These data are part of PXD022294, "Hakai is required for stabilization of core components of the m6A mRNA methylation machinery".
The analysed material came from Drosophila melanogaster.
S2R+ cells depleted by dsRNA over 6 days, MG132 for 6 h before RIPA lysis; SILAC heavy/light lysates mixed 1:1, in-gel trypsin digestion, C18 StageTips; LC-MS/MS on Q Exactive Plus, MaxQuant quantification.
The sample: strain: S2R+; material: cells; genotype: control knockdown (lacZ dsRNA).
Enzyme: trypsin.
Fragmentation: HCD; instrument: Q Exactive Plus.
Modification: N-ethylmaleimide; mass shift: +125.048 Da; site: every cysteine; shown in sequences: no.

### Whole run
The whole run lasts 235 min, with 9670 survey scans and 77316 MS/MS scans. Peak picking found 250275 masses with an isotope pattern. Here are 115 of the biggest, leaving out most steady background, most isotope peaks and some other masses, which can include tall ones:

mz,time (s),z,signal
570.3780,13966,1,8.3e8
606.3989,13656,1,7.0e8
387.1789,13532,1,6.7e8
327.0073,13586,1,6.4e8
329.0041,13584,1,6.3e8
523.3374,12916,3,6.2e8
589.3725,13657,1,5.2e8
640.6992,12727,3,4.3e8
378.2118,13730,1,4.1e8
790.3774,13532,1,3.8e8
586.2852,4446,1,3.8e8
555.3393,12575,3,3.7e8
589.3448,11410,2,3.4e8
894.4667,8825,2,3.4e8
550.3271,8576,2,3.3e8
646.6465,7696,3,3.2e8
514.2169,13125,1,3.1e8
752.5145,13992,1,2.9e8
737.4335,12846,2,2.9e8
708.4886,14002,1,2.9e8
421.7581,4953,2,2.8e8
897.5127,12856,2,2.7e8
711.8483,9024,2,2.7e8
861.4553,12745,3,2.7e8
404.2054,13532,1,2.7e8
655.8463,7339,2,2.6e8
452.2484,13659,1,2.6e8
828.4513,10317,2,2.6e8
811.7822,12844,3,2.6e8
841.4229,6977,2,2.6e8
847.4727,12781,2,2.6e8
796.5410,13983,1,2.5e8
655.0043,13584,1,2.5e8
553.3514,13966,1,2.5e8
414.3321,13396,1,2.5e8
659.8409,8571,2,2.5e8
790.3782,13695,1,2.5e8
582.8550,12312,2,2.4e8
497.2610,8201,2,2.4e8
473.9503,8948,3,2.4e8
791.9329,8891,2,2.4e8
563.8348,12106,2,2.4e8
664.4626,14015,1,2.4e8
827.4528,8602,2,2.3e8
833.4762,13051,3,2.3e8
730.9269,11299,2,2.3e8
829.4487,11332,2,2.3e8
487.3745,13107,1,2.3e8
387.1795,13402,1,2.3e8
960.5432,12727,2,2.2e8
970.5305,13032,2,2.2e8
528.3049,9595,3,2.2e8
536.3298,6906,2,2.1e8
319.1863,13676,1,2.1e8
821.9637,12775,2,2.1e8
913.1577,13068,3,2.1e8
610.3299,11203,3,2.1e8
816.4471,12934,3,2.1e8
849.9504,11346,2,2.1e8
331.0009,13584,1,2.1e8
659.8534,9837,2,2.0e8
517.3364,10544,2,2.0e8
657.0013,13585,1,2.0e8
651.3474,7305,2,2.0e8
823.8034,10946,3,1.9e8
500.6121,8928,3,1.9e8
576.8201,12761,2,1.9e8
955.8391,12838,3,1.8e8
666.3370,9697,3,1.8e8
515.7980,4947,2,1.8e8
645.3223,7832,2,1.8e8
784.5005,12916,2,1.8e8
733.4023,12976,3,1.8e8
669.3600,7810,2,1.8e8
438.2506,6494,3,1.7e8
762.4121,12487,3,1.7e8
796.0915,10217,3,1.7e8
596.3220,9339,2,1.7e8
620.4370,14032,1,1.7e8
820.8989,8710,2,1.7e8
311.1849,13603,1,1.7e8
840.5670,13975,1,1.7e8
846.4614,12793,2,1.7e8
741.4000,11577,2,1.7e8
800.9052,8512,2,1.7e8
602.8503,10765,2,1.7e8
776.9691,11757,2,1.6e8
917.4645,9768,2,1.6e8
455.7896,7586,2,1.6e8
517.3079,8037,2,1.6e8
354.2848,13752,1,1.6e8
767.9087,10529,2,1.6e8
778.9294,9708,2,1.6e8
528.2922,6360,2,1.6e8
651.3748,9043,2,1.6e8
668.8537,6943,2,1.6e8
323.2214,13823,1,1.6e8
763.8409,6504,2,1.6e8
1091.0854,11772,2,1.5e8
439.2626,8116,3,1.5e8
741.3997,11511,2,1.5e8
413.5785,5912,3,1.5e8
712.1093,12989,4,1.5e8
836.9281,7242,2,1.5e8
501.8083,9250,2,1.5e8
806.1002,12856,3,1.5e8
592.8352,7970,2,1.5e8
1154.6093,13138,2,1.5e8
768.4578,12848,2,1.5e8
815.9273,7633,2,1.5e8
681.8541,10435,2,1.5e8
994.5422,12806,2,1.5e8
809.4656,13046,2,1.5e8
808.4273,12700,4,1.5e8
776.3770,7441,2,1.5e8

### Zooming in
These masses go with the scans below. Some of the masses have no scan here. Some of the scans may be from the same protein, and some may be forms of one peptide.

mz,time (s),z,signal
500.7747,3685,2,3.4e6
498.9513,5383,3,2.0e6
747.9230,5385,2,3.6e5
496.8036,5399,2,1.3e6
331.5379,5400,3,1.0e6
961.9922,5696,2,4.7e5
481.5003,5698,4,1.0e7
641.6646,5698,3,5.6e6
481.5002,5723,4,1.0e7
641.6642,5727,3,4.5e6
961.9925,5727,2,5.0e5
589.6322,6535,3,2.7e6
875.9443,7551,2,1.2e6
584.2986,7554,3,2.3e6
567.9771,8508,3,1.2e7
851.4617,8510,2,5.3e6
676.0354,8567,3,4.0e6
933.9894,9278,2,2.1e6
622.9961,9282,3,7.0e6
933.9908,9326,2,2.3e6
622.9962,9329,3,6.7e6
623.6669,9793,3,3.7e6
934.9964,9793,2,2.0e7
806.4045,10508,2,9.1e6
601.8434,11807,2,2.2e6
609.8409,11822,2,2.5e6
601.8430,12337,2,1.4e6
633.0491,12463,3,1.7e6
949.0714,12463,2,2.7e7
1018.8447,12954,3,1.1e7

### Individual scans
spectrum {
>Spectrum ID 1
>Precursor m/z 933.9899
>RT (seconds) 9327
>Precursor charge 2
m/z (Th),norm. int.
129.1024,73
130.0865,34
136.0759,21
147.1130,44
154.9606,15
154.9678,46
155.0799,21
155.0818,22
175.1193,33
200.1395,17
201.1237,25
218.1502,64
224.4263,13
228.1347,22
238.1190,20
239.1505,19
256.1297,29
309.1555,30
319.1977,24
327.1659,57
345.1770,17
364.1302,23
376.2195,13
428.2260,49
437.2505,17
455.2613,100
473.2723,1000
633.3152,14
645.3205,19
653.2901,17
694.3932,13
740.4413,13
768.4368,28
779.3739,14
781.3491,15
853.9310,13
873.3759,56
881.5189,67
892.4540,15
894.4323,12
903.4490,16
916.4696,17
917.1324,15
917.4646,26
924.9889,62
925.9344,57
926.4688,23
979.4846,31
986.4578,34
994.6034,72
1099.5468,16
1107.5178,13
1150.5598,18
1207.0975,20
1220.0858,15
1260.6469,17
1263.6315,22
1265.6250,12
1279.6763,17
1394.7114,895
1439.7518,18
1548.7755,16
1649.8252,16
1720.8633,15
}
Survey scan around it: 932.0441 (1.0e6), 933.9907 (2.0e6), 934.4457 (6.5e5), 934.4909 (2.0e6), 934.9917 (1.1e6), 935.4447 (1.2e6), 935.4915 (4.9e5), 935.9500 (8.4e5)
Interpreted peaks:
129.1024  y1-H2O
130.0865  y1-NH3
147.1130  y1
155.0818  PG internal
200.1395  y2-H2O
201.1237  y2-NH3
218.1502  y2
228.1347  IN internal
238.1190  PGT-H2O internal
239.1505  b2-NH3
256.1297  PGT internal
319.1977  y3
327.1659  PGTA internal
376.2195  y4
428.2260  b4
455.2613  y5-H2O
473.2723  y5
645.3205  y7
740.4413  a7
768.4368  b7
873.3759  y8
881.5189  b8
924.9889  precursor-H2O++
986.4578  y9
994.6034  b9
1099.5468  y10
1279.6763  b11
1394.7114  b12
1439.7518  y13
1548.7755  b14
1649.8252  b15
1720.8633  b16
Peptide call: VRGDINLLICGDPGTAK (prob. 0.99)
Source protein: DNA replication licensing factor Mcm2 (Mcm2, P49735)

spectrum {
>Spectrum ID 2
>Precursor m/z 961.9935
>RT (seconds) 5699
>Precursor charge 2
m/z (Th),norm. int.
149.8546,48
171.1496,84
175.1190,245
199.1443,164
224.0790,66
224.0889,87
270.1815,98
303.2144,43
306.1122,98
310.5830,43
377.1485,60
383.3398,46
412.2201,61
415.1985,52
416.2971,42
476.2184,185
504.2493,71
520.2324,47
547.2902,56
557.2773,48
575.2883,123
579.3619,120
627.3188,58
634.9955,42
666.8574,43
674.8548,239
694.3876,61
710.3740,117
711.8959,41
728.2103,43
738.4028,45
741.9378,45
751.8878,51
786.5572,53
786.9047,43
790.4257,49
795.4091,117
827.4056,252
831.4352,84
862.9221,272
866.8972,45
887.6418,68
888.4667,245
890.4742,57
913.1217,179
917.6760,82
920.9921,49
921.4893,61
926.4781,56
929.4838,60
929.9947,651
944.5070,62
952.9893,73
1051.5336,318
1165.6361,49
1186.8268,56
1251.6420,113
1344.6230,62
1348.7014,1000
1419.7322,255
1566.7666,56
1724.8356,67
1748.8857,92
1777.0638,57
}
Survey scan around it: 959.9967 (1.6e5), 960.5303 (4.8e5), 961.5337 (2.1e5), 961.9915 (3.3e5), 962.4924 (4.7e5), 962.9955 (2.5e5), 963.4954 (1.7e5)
Interpreted peaks:
171.1496  a2
175.1190  y1
199.1443  b2
270.1815  b3
303.2144  y2
306.1122  ASM(+15.99) internal
377.1485  ASM(+15.99)A internal
416.2971  y3
504.2493  b5
547.2902  a6
557.2773  b6-H2O
575.2883  b6
579.3619  y4
674.8548  y11++
694.3876  y5
710.3740  y12++
795.4091  y14-CH4SO++
827.4056  y14++
862.9221  y15++
888.4667  y7
929.9947  precursor-CH4SO++
952.9893  precursor-H2O++
1051.5336  y8
1251.6420  y10
1344.6230  b13
1348.7014  y11
1419.7322  y12
1566.7666  y13
1724.8356  y15
1748.8857  b16
Peptide call: VVASM(+15.99)APSIYGHDYIKR (prob. 0.99)
Source protein: DNA replication licensing factor Mcm2 (Mcm2, P49735)

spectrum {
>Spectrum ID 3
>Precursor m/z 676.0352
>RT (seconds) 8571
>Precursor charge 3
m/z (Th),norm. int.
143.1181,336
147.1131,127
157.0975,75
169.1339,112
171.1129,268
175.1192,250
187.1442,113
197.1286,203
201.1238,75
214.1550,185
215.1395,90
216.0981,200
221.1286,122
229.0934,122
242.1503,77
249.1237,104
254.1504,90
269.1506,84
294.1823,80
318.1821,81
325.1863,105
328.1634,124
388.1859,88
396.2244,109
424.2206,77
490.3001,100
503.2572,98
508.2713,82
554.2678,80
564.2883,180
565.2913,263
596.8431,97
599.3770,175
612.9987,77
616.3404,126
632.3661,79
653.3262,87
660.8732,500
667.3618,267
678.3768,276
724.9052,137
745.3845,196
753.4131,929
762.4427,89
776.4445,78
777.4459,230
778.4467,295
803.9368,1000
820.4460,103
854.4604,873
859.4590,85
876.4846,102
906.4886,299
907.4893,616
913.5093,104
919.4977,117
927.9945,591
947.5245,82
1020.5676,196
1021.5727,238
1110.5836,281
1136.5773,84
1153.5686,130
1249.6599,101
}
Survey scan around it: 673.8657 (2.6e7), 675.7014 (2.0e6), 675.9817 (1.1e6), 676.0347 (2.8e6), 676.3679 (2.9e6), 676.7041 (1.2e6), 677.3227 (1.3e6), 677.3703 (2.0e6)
Interpreted peaks:
143.1181  a2
157.0975  VG internal
171.1129  b2
175.1192  y1
187.1442  LT-CO internal
197.1286  LT-H2O internal
215.1395  LT internal
216.0981  GAS internal
221.1286  FT-CO internal
249.1237  FT internal
318.1821  b3
388.1859  TTGQ internal
596.8431  y11++
632.3661  y12++
660.8732  y13++
724.9052  y14++
753.4131  y15++
803.9368  y16++
854.4604  y17++
927.9945  y18++
Peptide call: AVFTTGQGASAVGLTAYVRR with an M+1 precursor (prob. 0.90)
Source protein: DNA replication licensing factor Mcm2 (Mcm2, P49735)

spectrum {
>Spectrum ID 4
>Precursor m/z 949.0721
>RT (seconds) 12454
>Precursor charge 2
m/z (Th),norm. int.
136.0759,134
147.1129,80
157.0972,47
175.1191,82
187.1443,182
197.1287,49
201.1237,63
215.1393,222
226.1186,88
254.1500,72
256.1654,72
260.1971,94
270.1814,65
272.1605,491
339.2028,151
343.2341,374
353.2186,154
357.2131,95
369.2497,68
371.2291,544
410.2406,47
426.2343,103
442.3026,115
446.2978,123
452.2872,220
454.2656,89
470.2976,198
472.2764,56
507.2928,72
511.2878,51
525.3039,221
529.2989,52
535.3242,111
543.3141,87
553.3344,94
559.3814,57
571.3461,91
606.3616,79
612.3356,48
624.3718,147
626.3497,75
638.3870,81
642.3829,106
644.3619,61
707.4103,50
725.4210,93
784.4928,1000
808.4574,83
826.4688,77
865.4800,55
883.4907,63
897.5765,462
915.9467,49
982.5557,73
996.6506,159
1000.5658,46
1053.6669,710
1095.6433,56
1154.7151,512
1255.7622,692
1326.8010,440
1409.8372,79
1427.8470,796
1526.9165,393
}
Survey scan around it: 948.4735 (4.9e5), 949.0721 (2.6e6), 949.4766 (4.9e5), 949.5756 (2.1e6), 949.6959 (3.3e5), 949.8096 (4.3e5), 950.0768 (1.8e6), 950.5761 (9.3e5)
Interpreted peaks:
147.1129  y1
157.0972  GV internal
187.1443  a2
197.1287  b2-H2O
201.1237  VT internal
215.1393  b2
226.1186  PQ internal
254.1500  b3-H2O
256.1654  GVV internal
260.1971  y2
270.1814  LGV internal
272.1605  b3
339.2028  LPQ internal
343.2341  a4
353.2186  b4-H2O
357.2131  GVVT internal
369.2497  LGVV internal
371.2291  b4
426.2343  PQLS internal
442.3026  a5
446.2978  y4
452.2872  b5-H2O
470.2976  b5
525.3039  PQLSV internal
553.3344  b6-H2O
559.3814  y5
571.3461  b6
624.3718  b7-H2O
638.3870  PQLSVI internal
642.3829  b7
725.4210  b8-H2O
784.4928  y7
826.4688  b9-H2O
883.4907  b10-H2O
897.5765  y8
982.5557  b11-H2O
996.6506  y9
1000.5658  b11
1053.6669  y10
1095.6433  b12-H2O
1154.7151  y11
1255.7622  y12
1326.8010  y13
1409.8372  y14-H2O
1427.8470  y14
1526.9165  y15
Peptide call: TLGVVTATTGVLPQLSVIK (prob. 0.99)
Source protein: DNA replication licensing factor Mcm2 (Mcm2, P49735)

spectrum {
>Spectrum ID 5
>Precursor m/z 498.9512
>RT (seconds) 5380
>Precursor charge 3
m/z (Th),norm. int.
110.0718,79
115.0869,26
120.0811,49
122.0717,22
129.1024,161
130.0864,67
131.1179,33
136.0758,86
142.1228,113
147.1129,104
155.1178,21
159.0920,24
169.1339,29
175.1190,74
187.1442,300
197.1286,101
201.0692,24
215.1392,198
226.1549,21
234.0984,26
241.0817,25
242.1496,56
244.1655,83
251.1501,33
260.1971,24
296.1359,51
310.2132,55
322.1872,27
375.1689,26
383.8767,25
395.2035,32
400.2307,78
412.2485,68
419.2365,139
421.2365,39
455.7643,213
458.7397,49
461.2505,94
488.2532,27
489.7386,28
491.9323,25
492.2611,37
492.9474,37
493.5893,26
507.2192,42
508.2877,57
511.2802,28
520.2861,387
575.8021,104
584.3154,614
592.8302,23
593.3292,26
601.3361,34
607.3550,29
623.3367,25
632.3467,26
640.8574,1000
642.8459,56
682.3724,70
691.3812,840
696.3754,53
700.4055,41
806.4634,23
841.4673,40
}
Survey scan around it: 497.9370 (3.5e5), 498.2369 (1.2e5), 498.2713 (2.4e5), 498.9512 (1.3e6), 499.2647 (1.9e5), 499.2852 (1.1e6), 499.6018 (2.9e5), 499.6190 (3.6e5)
Interpreted peaks:
175.1190  y1
187.1442  a2
197.1286  b2-H2O
215.1392  b2
242.1496  LQ internal
310.2132  b3-H2O
400.2307  y4
412.2485  y8++
455.7643  y9++
492.9474  precursor-H2O+++
511.2802  y10-H2O++
520.2861  y10++
575.8021  y11-NH3++
584.3154  y11++
640.8574  y12++
682.3724  y13-H2O++
691.3812  y13++
806.4634  y8-NH3
Peptide call: ITLQESPGRIPAGR (prob. 0.99)
Source protein: DNA replication licensing factor Mcm2 (Mcm2, P49735)
Further peaks fit a co-eluting peptide: NPWEKPHVLYGR (3+, m/z 499.27): y3 395.2035, y4 508.2877, y5 607.3550, y7 841.4673

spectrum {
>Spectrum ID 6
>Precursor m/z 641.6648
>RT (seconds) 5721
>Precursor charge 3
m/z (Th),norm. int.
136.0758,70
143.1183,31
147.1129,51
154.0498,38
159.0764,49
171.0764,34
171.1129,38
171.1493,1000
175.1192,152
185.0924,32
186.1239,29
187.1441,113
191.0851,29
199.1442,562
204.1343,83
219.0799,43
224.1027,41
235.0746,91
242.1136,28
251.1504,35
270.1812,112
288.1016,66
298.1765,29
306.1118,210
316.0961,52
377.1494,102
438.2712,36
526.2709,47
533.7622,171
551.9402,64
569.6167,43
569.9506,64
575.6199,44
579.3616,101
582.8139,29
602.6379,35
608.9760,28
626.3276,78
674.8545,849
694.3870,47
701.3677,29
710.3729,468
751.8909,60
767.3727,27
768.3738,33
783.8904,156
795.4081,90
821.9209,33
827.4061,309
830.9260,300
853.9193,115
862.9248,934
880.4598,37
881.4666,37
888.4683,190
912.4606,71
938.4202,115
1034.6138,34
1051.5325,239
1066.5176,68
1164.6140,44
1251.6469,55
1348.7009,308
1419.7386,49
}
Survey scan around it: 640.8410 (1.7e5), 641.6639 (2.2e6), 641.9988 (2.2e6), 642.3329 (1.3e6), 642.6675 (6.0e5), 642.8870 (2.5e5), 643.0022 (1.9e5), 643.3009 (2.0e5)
Same neutral mass as scan 2, at another charge and at about the same time. The peaks in common include that scan's y8, y10, y11, y11++, y12, y12++, y14++ and y15++.
Interpreted peaks:
136.0758  Y immonium
143.1183  VA-CO internal
159.0764  AS internal
171.1129  VA internal
171.1493  a2
175.1192  y1
185.0924  PS internal
191.0851  M(+15.99)A-CO internal
199.1442  b2
219.0799  M(+15.99)A internal
235.0746  SM(+15.99) internal
270.1812  b3
288.1016  ASM(+15.99)-H2O internal
298.1765  PSI internal
306.1118  ASM(+15.99) internal
377.1494  ASM(+15.99)A internal
526.2709  y8++
551.9402  y14+++
575.6199  y15+++
579.3616  y4
582.8139  y9++
626.3276  y10++
674.8545  y11++
694.3870  y5
701.3677  y12-H2O++
710.3729  y12++
751.8909  y13-CH4SO++
783.8904  y13++
795.4081  y14-CH4SO++
827.4061  y14++
830.9260  y15-CH4SO++
853.9193  y15-H2O++
862.9248  y15++
880.4598  y16-CH4SO++
888.4683  y7
912.4606  y16++
1051.5325  y8
1164.6140  y9
1251.6469  y10
1348.7009  y11
1419.7386  y12
Peptide call: VVASM(+15.99)APSIYGHDYIKR (prob. 0.99)
Source protein: DNA replication licensing factor Mcm2 (Mcm2, P49735)

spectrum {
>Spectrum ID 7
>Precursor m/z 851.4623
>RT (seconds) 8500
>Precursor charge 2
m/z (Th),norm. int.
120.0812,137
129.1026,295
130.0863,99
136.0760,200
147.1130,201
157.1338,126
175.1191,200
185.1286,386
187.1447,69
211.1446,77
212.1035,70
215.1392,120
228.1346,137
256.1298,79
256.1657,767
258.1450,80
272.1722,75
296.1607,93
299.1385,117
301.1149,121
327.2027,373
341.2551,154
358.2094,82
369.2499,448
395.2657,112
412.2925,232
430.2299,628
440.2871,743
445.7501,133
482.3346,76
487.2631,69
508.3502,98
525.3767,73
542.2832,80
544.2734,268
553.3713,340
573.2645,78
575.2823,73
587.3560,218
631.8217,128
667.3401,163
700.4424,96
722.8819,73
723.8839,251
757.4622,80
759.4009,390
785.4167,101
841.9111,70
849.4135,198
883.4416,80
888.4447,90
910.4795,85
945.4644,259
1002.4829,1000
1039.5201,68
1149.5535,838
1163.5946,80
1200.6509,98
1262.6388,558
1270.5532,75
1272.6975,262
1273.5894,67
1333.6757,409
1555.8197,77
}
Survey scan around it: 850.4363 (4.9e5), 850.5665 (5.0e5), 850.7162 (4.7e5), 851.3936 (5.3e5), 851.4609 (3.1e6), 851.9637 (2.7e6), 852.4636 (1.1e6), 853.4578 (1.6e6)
Interpreted peaks:
120.0812  F immonium
129.1026  y1-H2O
130.0863  y1-NH3
147.1130  y1
157.1338  a2
185.1286  b2
212.1035  NP internal
256.1657  b3
258.1450  y2-H2O
341.2551  a4
369.2499  b4
412.2925  a5
430.2299  y4
440.2871  b5
525.3767  a6
544.2734  y5
553.3713  b6
575.2823  y11++
631.8217  y12++
667.3401  y13++
700.4424  b7
723.8839  y14++
757.4622  b8
759.4009  y7
888.4447  y8
945.4644  y9
1002.4829  y10
1149.5535  y11
1262.6388  y12
1272.6975  b13
1333.6757  y13
1555.8197  b16
Peptide call: ALALALFGGESKNPGEK (prob. 0.99)
Source protein: DNA replication licensing factor Mcm2 (Mcm2, P49735)

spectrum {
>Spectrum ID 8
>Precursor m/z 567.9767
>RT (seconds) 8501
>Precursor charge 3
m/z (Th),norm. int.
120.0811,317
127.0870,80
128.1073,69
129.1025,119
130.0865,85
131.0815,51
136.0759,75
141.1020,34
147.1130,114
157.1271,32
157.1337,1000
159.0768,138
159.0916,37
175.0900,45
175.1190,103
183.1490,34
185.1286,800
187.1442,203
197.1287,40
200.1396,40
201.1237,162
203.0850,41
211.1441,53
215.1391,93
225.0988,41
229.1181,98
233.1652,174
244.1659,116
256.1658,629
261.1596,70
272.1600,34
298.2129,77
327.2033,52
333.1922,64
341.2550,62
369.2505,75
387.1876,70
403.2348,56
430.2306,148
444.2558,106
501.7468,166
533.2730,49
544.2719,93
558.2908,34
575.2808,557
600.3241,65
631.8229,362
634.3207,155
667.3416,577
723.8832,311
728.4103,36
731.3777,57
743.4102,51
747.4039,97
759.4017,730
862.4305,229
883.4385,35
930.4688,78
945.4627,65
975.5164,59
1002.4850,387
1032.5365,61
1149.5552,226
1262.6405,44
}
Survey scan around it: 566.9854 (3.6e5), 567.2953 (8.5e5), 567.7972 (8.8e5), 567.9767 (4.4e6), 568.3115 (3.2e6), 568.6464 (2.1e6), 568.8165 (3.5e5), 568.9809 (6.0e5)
Same neutral mass as scan 7, at another charge and at about the same time. The peaks in common include scan 7's y9, y10, y11, y11++, y12, y12++, y13++ and y14++.
Interpreted peaks:
120.0811  F immonium
129.1025  y1-H2O
130.0865  y1-NH3
147.1130  y1
157.1337  a2
185.1286  b2
233.1652  LF-CO internal
256.1658  b3
261.1596  LF internal
298.2129  LAL internal
341.2550  a4
369.2505  b4
430.2306  y4
501.7468  y10++
544.2719  y5
575.2808  y11++
631.8229  y12++
667.3416  y13++
723.8832  y14++
759.4017  y7
945.4627  y9
1002.4850  y10
1149.5552  y11
1262.6405  y12
Peptide call: ALALALFGGESKNPGEK (prob. 0.99)
Source protein: DNA replication licensing factor Mcm2 (Mcm2, P49735)
Further peaks fit a co-eluting peptide: TGLDLTAEWK (2+, m/z 567.29): b2 159.0768, b3 272.1600, y2 333.1922, b4 387.1876, y4 533.2730, y5 634.3207, y6 747.4039, y7 862.4305, y8 975.5164, y9 1032.5365

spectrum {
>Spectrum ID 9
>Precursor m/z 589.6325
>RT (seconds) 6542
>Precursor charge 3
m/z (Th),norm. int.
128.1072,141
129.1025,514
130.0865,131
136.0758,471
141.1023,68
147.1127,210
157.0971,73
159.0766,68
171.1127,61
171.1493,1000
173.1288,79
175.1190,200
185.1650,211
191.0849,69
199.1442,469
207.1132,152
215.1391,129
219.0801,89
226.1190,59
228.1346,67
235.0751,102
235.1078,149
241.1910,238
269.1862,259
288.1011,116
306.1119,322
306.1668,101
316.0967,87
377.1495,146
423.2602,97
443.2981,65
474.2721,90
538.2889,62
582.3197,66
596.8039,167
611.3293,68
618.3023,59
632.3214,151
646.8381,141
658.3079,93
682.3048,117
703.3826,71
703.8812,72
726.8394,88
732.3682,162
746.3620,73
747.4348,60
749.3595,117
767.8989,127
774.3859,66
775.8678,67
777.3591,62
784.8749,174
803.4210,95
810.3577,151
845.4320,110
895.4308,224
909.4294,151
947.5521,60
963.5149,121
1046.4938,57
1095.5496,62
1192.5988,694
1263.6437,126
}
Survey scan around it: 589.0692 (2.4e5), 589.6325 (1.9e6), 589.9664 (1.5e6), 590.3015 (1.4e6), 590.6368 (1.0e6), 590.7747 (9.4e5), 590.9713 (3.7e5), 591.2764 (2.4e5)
Against scan 2, this peptide measures about 156.10 Da lighter. Shared peaks include scan 2's b2. Shifted by that mass: scan 2's y2 to 147.1127 (y1 here), y4 to 423.2602 (y3 here), y5 to 538.2889 (y4 here), y7 to 732.3682 (y6 here), y8 to 895.4308 (y7 here).
Interpreted peaks:
129.1025  y1-H2O
130.0865  y1-NH3
136.0758  Y immonium
147.1127  y1
159.0766  AS internal
171.1127  VA internal
171.1493  a2
191.0849  M(+15.99)A-CO internal
199.1442  b2
219.0801  M(+15.99)A internal
235.0751  SM(+15.99) internal
288.1011  ASM(+15.99)-H2O internal
306.1119  ASM(+15.99) internal
377.1495  ASM(+15.99)A internal
423.2602  y3
538.2889  y4
596.8039  y10++
632.3214  y11++
732.3682  y6
749.3595  y13++
775.8678  y14-H2O++
784.8749  y14++
895.4308  y7
1095.5496  y9
1192.5988  y10
1263.6437  y11
Peptide call: VVASM(+15.99)APSIYGHDYIK (prob. 0.99)
Source protein: DNA replication licensing factor Mcm2 (Mcm2, P49735)

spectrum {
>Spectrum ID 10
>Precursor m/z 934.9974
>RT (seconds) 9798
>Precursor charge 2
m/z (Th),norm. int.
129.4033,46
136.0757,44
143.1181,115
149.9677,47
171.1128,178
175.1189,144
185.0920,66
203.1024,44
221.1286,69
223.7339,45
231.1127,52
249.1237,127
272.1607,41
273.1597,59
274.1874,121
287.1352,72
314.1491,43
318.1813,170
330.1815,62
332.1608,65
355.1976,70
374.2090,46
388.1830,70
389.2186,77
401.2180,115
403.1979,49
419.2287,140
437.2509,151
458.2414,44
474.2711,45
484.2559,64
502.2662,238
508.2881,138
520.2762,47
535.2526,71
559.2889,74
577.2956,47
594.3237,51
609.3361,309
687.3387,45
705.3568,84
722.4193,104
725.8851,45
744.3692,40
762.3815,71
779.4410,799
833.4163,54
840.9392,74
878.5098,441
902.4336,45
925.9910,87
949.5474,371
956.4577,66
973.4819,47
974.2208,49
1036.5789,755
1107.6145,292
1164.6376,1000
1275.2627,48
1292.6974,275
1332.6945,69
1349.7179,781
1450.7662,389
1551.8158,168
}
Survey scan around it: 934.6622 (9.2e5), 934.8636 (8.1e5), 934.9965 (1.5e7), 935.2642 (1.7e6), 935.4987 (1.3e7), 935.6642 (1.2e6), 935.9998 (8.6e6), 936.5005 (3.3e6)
Interpreted peaks:
136.0757  Y immonium
143.1181  a2
171.1128  b2
175.1189  y1
185.0920  TT-H2O internal
203.1024  TT internal
221.1286  FT-CO internal
231.1127  FT-H2O internal
249.1237  FT internal
272.1607  GLT internal
274.1874  y2
287.1352  TGQ internal
318.1813  b3
388.1830  TTGQ internal
401.2180  b4-H2O
419.2287  b4
437.2509  y3
502.2662  b5-H2O
508.2881  y4
520.2762  b5
559.2889  b6-H2O
577.2956  b6
609.3361  y5
705.3568  b7
722.4193  y6
725.8851  y15++
744.3692  b8-H2O
762.3815  b8
779.4410  y7
833.4163  b9
840.9392  y17-H2O++
878.5098  y8
902.4336  b10-H2O
925.9910  precursor-H2O++
949.5474  y9
973.4819  b11-H2O
1036.5789  y10
1107.6145  y11
1164.6376  y12
1292.6974  y13
1332.6945  y14-NH3
1349.7179  y14
1450.7662  y15
1551.8158  y16
Peptide call: AVFTTGQGASAVGLTAYVR (prob. 0.99)
Source protein: DNA replication licensing factor Mcm2 (Mcm2, P49735)

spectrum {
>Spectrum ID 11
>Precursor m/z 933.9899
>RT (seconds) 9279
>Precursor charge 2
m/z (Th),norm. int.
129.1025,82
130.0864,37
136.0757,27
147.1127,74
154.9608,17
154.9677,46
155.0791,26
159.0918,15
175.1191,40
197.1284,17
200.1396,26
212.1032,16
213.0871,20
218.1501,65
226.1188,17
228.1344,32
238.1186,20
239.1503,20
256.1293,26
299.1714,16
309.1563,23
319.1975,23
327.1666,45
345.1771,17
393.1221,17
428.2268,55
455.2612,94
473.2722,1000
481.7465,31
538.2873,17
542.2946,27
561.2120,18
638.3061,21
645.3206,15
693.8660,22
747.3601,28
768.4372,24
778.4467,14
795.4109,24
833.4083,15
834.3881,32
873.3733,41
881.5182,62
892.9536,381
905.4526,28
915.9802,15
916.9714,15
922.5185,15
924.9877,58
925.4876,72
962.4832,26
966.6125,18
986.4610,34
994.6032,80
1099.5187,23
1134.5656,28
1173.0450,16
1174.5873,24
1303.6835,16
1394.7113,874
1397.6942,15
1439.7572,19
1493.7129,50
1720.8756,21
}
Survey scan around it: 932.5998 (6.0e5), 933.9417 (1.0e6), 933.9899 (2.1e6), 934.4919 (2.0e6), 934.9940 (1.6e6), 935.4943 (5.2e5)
The same precursor as scan 1. Shared peaks include that scan's y1, y2, y3, y5, y7, y8, y9 and y13.
Interpreted peaks:
129.1025  y1-H2O
130.0864  y1-NH3
147.1127  y1
200.1396  y2-H2O
213.0871  DP internal
218.1501  y2
228.1344  IN internal
238.1186  PGT-H2O internal
239.1503  b2-NH3
256.1293  PGT internal
319.1975  y3
327.1666  PGTA internal
428.2268  b4
455.2612  y5-H2O
473.2722  y5
645.3206  y7
768.4372  b7
873.3733  y8
881.5182  b8
924.9877  precursor-H2O++
925.4876  precursor-H2O++ isotope
966.6125  a9
986.4610  y9
994.6032  b9
1394.7113  b12
1439.7572  y13
1720.8756  b16
Peptide call: VRGDINLLICGDPGTAK (prob. 0.99)
Source protein: DNA replication licensing factor Mcm2 (Mcm2, P49735)

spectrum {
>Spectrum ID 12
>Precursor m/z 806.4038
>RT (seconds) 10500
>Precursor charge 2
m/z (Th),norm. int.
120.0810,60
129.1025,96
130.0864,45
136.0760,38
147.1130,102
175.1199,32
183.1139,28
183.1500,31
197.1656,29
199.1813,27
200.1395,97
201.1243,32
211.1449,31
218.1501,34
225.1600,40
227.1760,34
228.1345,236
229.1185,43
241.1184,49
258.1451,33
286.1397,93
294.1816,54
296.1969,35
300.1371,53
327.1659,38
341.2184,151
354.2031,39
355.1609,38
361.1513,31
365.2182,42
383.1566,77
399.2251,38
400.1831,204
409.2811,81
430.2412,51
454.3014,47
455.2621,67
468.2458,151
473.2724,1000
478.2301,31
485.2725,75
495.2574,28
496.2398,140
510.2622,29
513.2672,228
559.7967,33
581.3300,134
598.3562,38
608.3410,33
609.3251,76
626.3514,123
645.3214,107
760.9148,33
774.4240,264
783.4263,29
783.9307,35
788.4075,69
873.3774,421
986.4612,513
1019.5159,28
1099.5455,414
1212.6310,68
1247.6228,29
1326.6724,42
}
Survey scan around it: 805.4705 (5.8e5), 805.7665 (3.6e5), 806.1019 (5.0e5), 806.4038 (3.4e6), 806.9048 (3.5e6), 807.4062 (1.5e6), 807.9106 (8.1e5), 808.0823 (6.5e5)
Compared with scan 1, this peptide measures about 255.17 Da lighter. The peaks in common include scan 1's y1, y2, y5, y7, y8, y9 and y10. Shifted by that mass: scan 1's b7 to 513.2672 (b5 here), b8 to 626.3514 (b6 here).
Interpreted peaks:
129.1025  y1-H2O
130.0864  y1-NH3
147.1130  y1
199.1813  LL-CO internal
200.1395  y2-H2O
201.1243  y2-NH3
218.1501  y2
227.1760  LL internal
228.1345  IN internal
229.1185  DI internal
258.1451  a3
286.1397  b3
327.1659  PGTA internal
341.2184  INL internal
383.1566  b4-NH3
400.1831  b4
454.3014  INLL internal
455.2621  y5-H2O
473.2724  y5
485.2725  a5
495.2574  b5-H2O
496.2398  b5-NH3
513.2672  b5
598.3562  a6
608.3410  b6-H2O
609.3251  b6-NH3
626.3514  b6
645.3214  y7
873.3774  y8
986.4612  y9
1099.5455  y10
1212.6310  y11
1326.6724  y12
Peptide call: GDINLLICGDPGTAK (prob. 0.99)
Source protein: DNA replication licensing factor Mcm2 (Mcm2, P49735)

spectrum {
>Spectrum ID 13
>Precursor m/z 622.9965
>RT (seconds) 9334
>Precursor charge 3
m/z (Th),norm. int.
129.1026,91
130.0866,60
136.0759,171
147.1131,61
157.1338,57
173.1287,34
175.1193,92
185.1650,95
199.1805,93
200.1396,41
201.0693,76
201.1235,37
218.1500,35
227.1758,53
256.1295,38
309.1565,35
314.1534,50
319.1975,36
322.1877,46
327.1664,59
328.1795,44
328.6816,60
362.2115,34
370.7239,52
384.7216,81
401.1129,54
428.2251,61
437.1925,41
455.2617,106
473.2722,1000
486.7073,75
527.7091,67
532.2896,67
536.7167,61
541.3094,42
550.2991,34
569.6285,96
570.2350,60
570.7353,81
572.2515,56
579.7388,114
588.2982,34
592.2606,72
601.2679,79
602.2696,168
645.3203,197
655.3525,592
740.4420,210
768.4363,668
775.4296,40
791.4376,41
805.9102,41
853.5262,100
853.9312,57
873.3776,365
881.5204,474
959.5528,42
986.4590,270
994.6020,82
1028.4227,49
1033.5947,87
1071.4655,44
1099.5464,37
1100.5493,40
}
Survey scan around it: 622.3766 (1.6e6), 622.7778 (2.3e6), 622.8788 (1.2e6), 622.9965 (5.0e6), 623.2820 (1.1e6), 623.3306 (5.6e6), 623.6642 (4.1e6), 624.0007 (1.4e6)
Same neutral mass as scan 1, at another charge and at about the same time. Recurring here: scan 1's y1, y2, y3, y5, y7, y8, y9 and y10.
Interpreted peaks:
129.1026  y1-H2O
130.0866  y1-NH3
147.1131  y1
199.1805  LL-CO internal
200.1396  y2-H2O
201.1235  y2-NH3
218.1500  y2
227.1758  LL internal
256.1295  PGT internal
319.1975  y3
327.1664  PGTA internal
328.1795  b6++
384.7216  b7++
401.1129  CGD internal
428.2251  b4
437.1925  y8++
455.2617  y5-H2O
473.2722  y5
541.3094  b5
588.2982  y6
645.3203  y7
655.3525  b6
740.4420  a7
768.4363  b7
853.5262  a8
873.3776  y8
881.5204  b8
986.4590  y9
994.6020  b9
1099.5464  y10
1100.5493  y10 isotope
Peptide call: VRGDINLLICGDPGTAK (prob. 0.99)
Source protein: DNA replication licensing factor Mcm2 (Mcm2, P49735)

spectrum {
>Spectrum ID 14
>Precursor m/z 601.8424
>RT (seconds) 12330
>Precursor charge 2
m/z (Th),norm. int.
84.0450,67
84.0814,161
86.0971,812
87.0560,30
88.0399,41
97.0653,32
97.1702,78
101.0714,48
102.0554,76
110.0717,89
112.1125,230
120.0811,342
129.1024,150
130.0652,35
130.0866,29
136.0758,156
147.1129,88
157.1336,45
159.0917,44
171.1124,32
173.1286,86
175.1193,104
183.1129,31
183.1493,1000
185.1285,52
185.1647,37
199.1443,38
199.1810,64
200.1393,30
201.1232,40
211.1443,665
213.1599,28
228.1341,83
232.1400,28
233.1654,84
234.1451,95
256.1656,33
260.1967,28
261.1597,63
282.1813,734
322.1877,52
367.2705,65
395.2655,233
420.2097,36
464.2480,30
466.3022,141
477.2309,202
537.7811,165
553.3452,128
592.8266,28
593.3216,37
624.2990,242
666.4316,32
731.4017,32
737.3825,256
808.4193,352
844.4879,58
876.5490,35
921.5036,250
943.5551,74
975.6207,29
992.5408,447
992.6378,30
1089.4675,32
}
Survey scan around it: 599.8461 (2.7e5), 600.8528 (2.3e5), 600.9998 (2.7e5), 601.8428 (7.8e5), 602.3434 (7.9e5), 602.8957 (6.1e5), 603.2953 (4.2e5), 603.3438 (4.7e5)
Interpreted peaks:
84.0450  E-H2O immonium
84.0814  K-NH3 immonium
86.0971  L/I immonium
102.0554  E immonium
120.0811  F immonium
129.1024  y1-H2O
130.0866  y1-NH3
147.1129  y1
157.1336  LA-CO internal
183.1493  a2
185.1285  LA internal
211.1443  b2
233.1654  LF-CO internal
234.1451  y2
256.1656  ALA internal
261.1597  LF internal
282.1813  b3
367.2705  a4
395.2655  b4
420.2097  y4
466.3022  b5
477.2309  y5
624.2990  y6
737.3825  y7
808.4193  y8
921.5036  y9
992.5408  y10
Peptide call: (+26.02)-ALALALFGGESK (prob. 0.85)
Source protein: DNA replication licensing factor Mcm2 (Mcm2, P49735)

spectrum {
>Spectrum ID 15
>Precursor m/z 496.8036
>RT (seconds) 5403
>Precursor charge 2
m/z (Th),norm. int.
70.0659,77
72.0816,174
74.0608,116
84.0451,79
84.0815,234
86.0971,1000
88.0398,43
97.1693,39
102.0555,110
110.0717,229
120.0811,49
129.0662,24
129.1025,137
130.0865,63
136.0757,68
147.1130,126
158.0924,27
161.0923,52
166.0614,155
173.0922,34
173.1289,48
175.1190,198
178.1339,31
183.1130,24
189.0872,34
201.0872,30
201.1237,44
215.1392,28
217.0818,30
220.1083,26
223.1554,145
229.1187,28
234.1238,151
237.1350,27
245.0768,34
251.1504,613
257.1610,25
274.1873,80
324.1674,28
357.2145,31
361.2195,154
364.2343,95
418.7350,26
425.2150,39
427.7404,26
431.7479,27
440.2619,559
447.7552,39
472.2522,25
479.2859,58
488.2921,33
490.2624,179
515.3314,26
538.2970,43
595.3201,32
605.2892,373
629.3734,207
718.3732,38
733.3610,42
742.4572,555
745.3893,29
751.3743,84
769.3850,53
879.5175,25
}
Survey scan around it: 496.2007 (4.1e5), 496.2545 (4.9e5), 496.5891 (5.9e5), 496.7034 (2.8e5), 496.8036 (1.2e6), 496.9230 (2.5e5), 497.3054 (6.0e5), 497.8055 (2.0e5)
Interpreted peaks:
72.0816  V immonium
84.0451  Q-NH3 immonium
86.0971  L/I immonium
110.0717  H immonium
158.0924  y1-NH3
175.1190  y1
223.1554  a2
251.1504  b2
257.1610  y2-NH3
274.1873  y2
364.2343  b3
431.7479  y7-NH3++
440.2619  y7++
488.2921  precursor-NH3++
515.3314  y4
629.3734  y5
742.4572  y6
879.5175  y7
Peptide call: LHLNQLVR (prob. 0.99)
Source protein: DNA replication licensing factor Mcm2 (Mcm2, P49735)
Further peaks fit a co-eluting peptide: TSVHLGSSLDESVR (3+, m/z 496.25): b2 189.0872, y3 361.2195, b4 425.2150, y4 490.2624, b5 538.2970, b6 595.3201, y5 605.2892, y6 718.3732, b8 769.3850

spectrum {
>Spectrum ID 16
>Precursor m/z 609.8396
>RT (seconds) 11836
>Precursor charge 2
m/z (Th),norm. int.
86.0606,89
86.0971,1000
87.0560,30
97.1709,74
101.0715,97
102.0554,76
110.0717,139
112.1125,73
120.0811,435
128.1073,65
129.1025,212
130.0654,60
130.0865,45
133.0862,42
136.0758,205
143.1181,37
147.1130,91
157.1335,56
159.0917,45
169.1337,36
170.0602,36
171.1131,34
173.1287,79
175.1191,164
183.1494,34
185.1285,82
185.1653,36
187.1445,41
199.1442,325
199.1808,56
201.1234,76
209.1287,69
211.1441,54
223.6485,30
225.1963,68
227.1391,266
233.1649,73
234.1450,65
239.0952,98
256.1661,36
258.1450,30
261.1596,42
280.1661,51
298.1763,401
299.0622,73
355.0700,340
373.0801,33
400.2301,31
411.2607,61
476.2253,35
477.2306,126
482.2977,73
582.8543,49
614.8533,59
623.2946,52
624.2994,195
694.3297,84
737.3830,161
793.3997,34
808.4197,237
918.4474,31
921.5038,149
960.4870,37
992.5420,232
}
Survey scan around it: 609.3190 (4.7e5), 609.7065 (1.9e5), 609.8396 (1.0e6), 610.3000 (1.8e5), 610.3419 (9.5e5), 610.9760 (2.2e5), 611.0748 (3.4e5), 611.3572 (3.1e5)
Against scan 14, the neutral mass is about 15.99 Da heavier. Shared peaks include that scan's y1, y2, y5, y6, y7, y8, y9 and y10. Moved by the same mass: that scan's b2 to 227.1391, b3 to 298.1763, b4 to 411.2607, b5 to 482.2977.
Interpreted peaks:
86.0606  a1
86.0971  L/I immonium
102.0554  E immonium
120.0811  F immonium
129.1025  y1-H2O
130.0865  y1-NH3
147.1130  y1
157.1335  LA-CO internal
185.1285  LA internal
199.1442  a2
209.1287  b2-H2O
227.1391  b2
233.1649  LF-CO internal
234.1450  y2
256.1661  ALA internal
261.1596  LF internal
280.1661  b3-H2O
298.1763  b3
411.2607  b4
477.2306  y5
482.2977  b5
624.2994  y6
737.3830  y7
808.4197  y8
921.5038  y9
992.5420  y10
Peptide call: (+42.01)-ALALALFGGESK (prob. 0.80)
Source protein: DNA replication licensing factor Mcm2 (Mcm2, P49735), if the peptide is right

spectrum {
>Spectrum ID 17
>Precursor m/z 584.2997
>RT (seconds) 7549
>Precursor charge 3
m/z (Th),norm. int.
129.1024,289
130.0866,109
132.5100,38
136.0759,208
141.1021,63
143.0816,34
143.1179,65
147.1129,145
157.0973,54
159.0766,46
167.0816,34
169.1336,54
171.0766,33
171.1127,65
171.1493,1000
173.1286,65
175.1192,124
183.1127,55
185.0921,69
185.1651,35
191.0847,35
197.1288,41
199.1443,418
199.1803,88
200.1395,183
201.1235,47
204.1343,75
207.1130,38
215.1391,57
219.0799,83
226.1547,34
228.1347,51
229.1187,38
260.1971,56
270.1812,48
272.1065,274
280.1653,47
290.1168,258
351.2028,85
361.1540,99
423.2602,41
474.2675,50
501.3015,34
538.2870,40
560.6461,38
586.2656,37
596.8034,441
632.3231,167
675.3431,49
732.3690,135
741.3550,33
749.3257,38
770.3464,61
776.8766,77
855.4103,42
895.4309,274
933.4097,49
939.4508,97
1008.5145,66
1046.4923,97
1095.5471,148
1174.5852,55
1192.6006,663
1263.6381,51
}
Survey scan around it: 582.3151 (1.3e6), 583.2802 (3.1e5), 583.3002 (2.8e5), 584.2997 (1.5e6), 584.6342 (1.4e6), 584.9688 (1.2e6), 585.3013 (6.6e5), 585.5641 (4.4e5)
Compared with scan 9, this peptide measures about 16.00 Da lighter. The peaks in common include that scan's y4, y6, y7, y9, y10, y10++, y11 and y11++. Moved by the same mass, divided by the ion's charge: scan 9's y13++ to 741.3550, y14++ to 776.8766.
Interpreted peaks:
129.1024  y1-H2O
130.0866  y1-NH3
136.0759  Y immonium
143.1179  VA-CO internal
147.1129  y1
157.0973  PS-CO internal
159.0766  AS internal
167.0816  PS-H2O internal
171.1127  VA internal
171.1493  a2
173.1286  SI-CO internal
183.1127  SI-H2O internal
185.0921  PS internal
191.0847  SM-CO internal
199.1443  b2
201.1235  SI internal
219.0799  SM internal
260.1971  y2
270.1812  b3
272.1065  ASM-H2O internal
290.1168  ASM internal
361.1540  ASMA internal
423.2602  y3
538.2870  y4
596.8034  y10++
632.3231  y11++
675.3431  y5
732.3690  y6
741.3550  y13++
776.8766  y14++
895.4309  y7
1008.5145  y8
1095.5471  y9
1174.5852  y10-H2O
1192.6006  y10
1263.6381  y11
Peptide call: VVASMAPSIYGHDYIK (prob. 0.99)
Source protein: DNA replication licensing factor Mcm2 (Mcm2, P49735)

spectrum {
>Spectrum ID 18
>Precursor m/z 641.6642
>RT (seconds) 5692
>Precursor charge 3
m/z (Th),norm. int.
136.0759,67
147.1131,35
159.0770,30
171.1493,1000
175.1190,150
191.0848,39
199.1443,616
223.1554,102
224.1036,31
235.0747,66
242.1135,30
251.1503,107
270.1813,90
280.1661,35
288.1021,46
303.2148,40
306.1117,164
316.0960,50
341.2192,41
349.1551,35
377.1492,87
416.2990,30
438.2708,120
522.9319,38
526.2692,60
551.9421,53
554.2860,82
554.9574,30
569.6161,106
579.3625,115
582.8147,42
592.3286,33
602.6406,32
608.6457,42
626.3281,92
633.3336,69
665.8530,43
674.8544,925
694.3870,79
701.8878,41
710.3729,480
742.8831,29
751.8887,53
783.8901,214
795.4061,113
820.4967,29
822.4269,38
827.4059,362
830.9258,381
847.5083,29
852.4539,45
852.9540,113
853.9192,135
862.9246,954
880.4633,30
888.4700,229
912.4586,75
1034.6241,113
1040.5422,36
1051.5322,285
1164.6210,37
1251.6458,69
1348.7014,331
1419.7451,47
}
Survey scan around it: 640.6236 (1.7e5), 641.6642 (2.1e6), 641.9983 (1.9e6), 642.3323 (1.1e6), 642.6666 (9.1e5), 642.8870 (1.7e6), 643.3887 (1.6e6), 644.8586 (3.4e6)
The same neutral mass as scan 2, in a different charge state and at about the same time. The peaks in common include scan 2's y8, y10, y11, y11++, y12, y12++, y14++ and y15++.
Interpreted peaks:
136.0759  Y immonium
159.0770  AS internal
171.1493  a2
175.1190  y1
199.1443  b2
235.0747  SM(+15.99) internal
270.1813  b3
288.1021  ASM(+15.99)-H2O internal
303.2148  y2
306.1117  ASM(+15.99) internal
377.1492  ASM(+15.99)A internal
416.2990  y3
526.2692  y8++
551.9421  y14+++
579.3625  y4
582.8147  y9++
608.6457  y16+++
626.3281  y10++
665.8530  y11-H2O++
674.8544  y11++
694.3870  y5
710.3729  y12++
751.8887  y13-CH4SO++
783.8901  y13++
795.4061  y14-CH4SO++
827.4059  y14++
830.9258  y15-CH4SO++
853.9192  y15-H2O++
862.9246  y15++
880.4633  y16-CH4SO++
888.4700  y7
912.4586  y16++
1051.5322  y8
1164.6210  y9
1251.6458  y10
1348.7014  y11
1419.7451  y12
Peptide call: VVASM(+15.99)APSIYGHDYIKR (prob. 0.99)
Source protein: DNA replication licensing factor Mcm2 (Mcm2, P49735)

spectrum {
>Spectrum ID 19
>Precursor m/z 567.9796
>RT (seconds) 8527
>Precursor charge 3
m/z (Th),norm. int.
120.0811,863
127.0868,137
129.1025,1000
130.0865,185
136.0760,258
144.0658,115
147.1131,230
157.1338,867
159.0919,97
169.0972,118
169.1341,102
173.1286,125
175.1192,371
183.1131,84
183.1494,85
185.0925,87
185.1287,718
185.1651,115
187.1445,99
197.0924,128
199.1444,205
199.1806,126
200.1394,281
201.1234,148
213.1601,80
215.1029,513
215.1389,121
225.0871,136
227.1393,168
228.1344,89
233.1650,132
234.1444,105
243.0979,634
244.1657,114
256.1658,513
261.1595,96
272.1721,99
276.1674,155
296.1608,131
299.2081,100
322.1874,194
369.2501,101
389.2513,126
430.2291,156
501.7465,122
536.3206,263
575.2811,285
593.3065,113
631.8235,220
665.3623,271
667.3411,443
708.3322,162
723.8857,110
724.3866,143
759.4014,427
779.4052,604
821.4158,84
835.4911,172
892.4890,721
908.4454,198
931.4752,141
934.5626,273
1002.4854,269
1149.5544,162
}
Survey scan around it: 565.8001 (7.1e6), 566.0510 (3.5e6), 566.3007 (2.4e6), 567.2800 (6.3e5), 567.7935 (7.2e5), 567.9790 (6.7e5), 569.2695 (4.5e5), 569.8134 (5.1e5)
Same neutral mass as scan 7, in a different charge state and at about the same time. The peaks in common include scan 7's y4, y7, y10, y11, y11++, y12++, y13++ and y14++.
Interpreted peaks:
120.0811  F immonium
129.1025  y1-H2O
130.0865  y1-NH3
147.1131  y1
157.1338  a2
185.1287  b2
256.1658  b3
369.2501  b4
430.2291  y4
501.7465  y10++
575.2811  y11++
631.8235  y12++
667.3411  y13++
723.8857  y14++
724.3866  y14++ isotope
759.4014  y7
1002.4854  y10
1149.5544  y11
Peptide call: ALALALFGGESKNPGEK (prob. 0.99)
Source protein: DNA replication licensing factor Mcm2 (Mcm2, P49735)

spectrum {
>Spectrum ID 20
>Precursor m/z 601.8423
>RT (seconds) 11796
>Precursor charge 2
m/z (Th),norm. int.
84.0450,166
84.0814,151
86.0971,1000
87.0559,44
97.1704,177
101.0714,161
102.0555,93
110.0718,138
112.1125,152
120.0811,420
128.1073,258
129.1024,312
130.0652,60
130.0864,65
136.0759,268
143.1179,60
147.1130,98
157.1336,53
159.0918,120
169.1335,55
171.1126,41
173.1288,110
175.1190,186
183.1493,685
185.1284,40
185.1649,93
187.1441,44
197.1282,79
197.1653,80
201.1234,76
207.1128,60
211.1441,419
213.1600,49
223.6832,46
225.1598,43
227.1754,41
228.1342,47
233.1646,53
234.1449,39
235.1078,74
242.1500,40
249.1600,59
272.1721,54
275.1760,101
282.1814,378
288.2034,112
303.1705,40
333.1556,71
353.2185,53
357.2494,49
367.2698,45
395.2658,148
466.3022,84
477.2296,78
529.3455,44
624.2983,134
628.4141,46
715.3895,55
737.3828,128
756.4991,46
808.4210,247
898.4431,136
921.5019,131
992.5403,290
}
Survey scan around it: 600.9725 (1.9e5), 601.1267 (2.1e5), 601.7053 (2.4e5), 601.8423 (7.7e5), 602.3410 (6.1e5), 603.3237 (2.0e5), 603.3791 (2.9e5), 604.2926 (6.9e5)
Same precursor as scan 14, but 9 min earlier. Recurring here: scan 14's y1, y2, y5, y6, y7, y8, y9 and y10.
Interpreted peaks:
84.0450  E-H2O immonium
84.0814  K-NH3 immonium
86.0971  L/I immonium
102.0555  E immonium
120.0811  F immonium
129.1024  y1-H2O
130.0864  y1-NH3
147.1130  y1
157.1336  LA-CO internal
183.1493  a2
185.1284  LA internal
211.1441  b2
234.1449  y2
282.1814  b3
367.2698  a4
395.2658  b4
466.3022  b5
477.2296  y5
624.2983  y6
737.3828  y7
808.4210  y8
921.5019  y9
992.5403  y10
Peptide call: (+26.02)-ALALALFGGESK (prob. 0.85)
Source protein: DNA replication licensing factor Mcm2 (Mcm2, P49735)

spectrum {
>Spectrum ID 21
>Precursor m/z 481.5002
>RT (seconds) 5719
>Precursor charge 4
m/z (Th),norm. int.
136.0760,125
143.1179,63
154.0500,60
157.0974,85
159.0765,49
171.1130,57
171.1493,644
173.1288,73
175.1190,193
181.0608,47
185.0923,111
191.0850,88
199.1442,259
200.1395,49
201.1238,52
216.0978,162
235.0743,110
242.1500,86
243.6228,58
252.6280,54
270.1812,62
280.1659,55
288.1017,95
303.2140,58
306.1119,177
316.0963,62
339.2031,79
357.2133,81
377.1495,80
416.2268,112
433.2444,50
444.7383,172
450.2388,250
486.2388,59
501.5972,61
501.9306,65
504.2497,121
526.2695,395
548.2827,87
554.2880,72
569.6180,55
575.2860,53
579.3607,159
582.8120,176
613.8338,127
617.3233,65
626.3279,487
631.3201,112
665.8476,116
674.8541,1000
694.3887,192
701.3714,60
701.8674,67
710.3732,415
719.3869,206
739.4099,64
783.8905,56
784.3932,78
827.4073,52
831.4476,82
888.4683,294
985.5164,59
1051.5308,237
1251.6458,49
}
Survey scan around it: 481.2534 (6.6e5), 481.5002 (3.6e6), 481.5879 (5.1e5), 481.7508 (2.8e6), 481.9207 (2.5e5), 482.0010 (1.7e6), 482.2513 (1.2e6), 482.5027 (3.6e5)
Same neutral mass as scan 2, at another charge and at about the same time. Shared peaks include that scan's y4, y5, y7, y8, y10, y11++, y12++ and y14++.
Interpreted peaks:
136.0760  Y immonium
143.1179  VA-CO internal
157.0974  PS-CO internal
159.0765  AS internal
171.1130  VA internal
171.1493  a2
173.1288  SI-CO internal
175.1190  y1
185.0923  PS internal
199.1442  b2
200.1395  y3-NH3++
201.1238  SI internal
235.0743  SM(+15.99) internal
270.1812  b3
288.1017  ASM(+15.99)-H2O internal
303.2140  y2
306.1119  ASM(+15.99) internal
339.2031  b4-H2O
357.2133  b4
377.1495  ASM(+15.99)A internal
416.2268  y6++
444.7383  y7++
450.2388  y11+++
486.2388  b5-H2O
504.2497  b5
526.2695  y8++
575.2860  b6
579.3607  y4
582.8120  y9++
617.3233  y10-H2O++
626.3279  y10++
665.8476  y11-H2O++
674.8541  y11++
694.3887  y5
701.3714  y12-H2O++
701.8674  y12-H2O++ isotope
710.3732  y12++
783.8905  y13++
784.3932  y13++ isotope
827.4073  y14++
831.4476  y6
888.4683  y7
1051.5308  y8
1251.6458  y10
Peptide call: VVASM(+15.99)APSIYGHDYIKR (prob. 0.99)
Source protein: DNA replication licensing factor Mcm2 (Mcm2, P49735)

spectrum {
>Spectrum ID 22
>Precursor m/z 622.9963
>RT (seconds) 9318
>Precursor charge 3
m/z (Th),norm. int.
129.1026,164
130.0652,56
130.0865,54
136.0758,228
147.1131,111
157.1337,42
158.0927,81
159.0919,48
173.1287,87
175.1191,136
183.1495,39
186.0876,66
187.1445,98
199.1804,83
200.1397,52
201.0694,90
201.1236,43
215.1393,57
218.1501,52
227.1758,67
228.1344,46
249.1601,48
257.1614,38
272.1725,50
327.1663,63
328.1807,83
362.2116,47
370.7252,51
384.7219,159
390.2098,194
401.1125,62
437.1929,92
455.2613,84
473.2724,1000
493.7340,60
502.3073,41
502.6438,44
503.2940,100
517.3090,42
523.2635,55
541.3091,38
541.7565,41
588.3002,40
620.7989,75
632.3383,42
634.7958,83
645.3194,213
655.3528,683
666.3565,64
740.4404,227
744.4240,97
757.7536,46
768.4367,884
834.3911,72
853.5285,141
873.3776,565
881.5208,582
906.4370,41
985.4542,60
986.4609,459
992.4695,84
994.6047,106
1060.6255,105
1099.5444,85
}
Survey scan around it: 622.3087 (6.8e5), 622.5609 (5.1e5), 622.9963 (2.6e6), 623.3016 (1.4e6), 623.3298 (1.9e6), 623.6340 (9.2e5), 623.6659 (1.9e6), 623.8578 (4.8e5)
The same precursor as scan 13 and at about the same time. Shared peaks include that scan's y2, y5, y6, y7, y8, y8++, y9 and y10.
Interpreted peaks:
129.1026  y1-H2O
130.0865  y1-NH3
147.1131  y1
199.1804  LL-CO internal
200.1397  y2-H2O
201.1236  y2-NH3
218.1501  y2
227.1758  LL internal
228.1344  y5-H2O++
327.1663  PGTA internal
328.1807  b6++
384.7219  b7++
401.1125  CGD internal
437.1929  y8++
455.2613  y5-H2O
473.2724  y5
493.7340  y9++
541.3091  b5
588.3002  y6
645.3194  y7
655.3528  b6
740.4404  a7
768.4367  b7
853.5285  a8
873.3776  y8
881.5208  b8
986.4609  y9
994.6047  b9
1099.5444  y10
Peptide call: VRGDINLLICGDPGTAK (prob. 0.99)
Source protein: DNA replication licensing factor Mcm2 (Mcm2, P49735)
Further peaks fit a co-eluting peptide: TVAFHHEYPWILSASDDQTIR (4+, m/z 622.31): y1 175.1191, y4 517.3090, y5 632.3383, y7 834.3911, b8 985.4542, y9 992.4695

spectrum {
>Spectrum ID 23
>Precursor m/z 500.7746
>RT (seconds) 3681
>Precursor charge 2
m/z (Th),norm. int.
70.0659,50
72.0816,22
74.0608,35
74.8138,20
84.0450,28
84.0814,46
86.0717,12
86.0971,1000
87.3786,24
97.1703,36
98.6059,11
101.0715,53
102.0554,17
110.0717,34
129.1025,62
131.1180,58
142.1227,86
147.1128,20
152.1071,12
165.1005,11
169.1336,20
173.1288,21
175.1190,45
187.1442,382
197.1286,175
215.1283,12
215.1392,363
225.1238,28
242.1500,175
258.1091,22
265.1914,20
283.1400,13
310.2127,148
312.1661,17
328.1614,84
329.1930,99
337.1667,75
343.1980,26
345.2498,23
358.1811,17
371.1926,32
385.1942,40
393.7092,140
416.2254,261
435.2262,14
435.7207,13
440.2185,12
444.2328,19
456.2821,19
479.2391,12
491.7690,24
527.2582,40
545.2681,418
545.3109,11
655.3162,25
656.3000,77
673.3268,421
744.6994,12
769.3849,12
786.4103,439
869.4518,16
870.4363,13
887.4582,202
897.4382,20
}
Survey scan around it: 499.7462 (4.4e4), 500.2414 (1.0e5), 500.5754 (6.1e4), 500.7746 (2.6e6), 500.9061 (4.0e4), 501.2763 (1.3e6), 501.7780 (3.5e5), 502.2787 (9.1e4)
Compared with scan 5, the neutral mass is about 494.30 Da lighter. The peaks in common include that scan's b2 and y1. Shifted by that mass, divided by the ion's charge: that scan's y11++ to 337.1667 (y6++ here), y12++ to 393.7092 (y7++ here), y13++ to 444.2328 (y8++ here).
Interpreted peaks:
70.0659  P immonium
74.0608  T immonium
84.0450  E-H2O immonium
86.0971  L/I immonium
101.0715  Q immonium
102.0554  E immonium
175.1190  y1
187.1442  a2
197.1286  b2-H2O
215.1392  b2
242.1500  LQ internal
258.1091  QE internal
310.2127  b3-H2O
312.1661  y3-NH3
328.1614  y6-H2O++
329.1930  y3
337.1667  y6++
343.1980  TLQ internal
371.1926  LQE internal
385.1942  y7-NH3++
393.7092  y7++
416.2254  y4
435.2262  y8-H2O++
435.7207  y8-NH3++
444.2328  y8++
456.2821  b4
491.7690  precursor-H2O++
527.2582  y5-H2O
545.2681  y5
655.3162  y6-H2O
656.3000  y6-NH3
673.3268  y6
769.3849  y7-NH3
786.4103  y7
869.4518  y8-H2O
870.4363  y8-NH3
887.4582  y8
Peptide call: ITLQESPGR (prob. 0.99)
Source protein: DNA replication licensing factor Mcm2 (Mcm2, P49735)

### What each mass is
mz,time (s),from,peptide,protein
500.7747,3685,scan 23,ITLQESPGR,Mcm2
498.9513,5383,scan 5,ITLQESPGRIPAGR,Mcm2
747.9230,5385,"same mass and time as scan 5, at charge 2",ITLQESPGRIPAGR,Mcm2
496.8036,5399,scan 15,LHLNQLVR,Mcm2
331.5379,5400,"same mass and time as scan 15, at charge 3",LHLNQLVR,Mcm2
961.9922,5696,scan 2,VVASM(+15.99)APSIYGHDYIKR,Mcm2
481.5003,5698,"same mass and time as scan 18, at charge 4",VVASM(+15.99)APSIYGHDYIKR,Mcm2
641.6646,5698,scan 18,VVASM(+15.99)APSIYGHDYIKR,Mcm2
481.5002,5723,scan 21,VVASM(+15.99)APSIYGHDYIKR,Mcm2
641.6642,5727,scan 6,VVASM(+15.99)APSIYGHDYIKR,Mcm2
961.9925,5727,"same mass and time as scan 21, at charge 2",VVASM(+15.99)APSIYGHDYIKR,Mcm2
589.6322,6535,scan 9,VVASM(+15.99)APSIYGHDYIK,Mcm2
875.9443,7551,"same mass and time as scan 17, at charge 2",VVASMAPSIYGHDYIK,Mcm2
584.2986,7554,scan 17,VVASMAPSIYGHDYIK,Mcm2
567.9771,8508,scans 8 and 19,ALALALFGGESKNPGEK,Mcm2
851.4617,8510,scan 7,ALALALFGGESKNPGEK,Mcm2
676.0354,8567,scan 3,AVFTTGQGASAVGLTAYVRR with an M+1 precursor,Mcm2
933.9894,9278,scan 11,VRGDINLLICGDPGTAK,Mcm2
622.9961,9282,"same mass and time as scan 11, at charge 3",VRGDINLLICGDPGTAK,Mcm2
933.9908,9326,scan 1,VRGDINLLICGDPGTAK,Mcm2
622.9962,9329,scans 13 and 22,VRGDINLLICGDPGTAK,Mcm2
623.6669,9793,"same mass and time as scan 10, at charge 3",AVFTTGQGASAVGLTAYVR,Mcm2
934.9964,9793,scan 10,AVFTTGQGASAVGLTAYVR,Mcm2
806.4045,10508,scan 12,GDINLLICGDPGTAK,Mcm2
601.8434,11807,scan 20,(+26.02)-ALALALFGGESK,Mcm2
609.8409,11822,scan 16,(+42.01)-ALALALFGGESK (uncertain),"Mcm2, if the peptide is right"
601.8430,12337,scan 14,(+26.02)-ALALALFGGESK,Mcm2
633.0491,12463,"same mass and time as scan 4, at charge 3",TLGVVTATTGVLPQLSVIK,Mcm2
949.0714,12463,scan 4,TLGVVTATTGVLPQLSVIK,Mcm2
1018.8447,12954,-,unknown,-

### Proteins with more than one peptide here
- Scans 1, 2, 3, 4, 5, 6, 7, 8, 9, 10, 11, 12, 13, 14, 15, 17, 18, 19, 20, 21, 22 and 23: 12 peptides of DNA replication licensing factor Mcm2 (Mcm2, P49735). These scans cover residues 285-311, 361-374, 462-495, 498-514 and 528-547 of its 887 residues. Scan 16 may belong here too.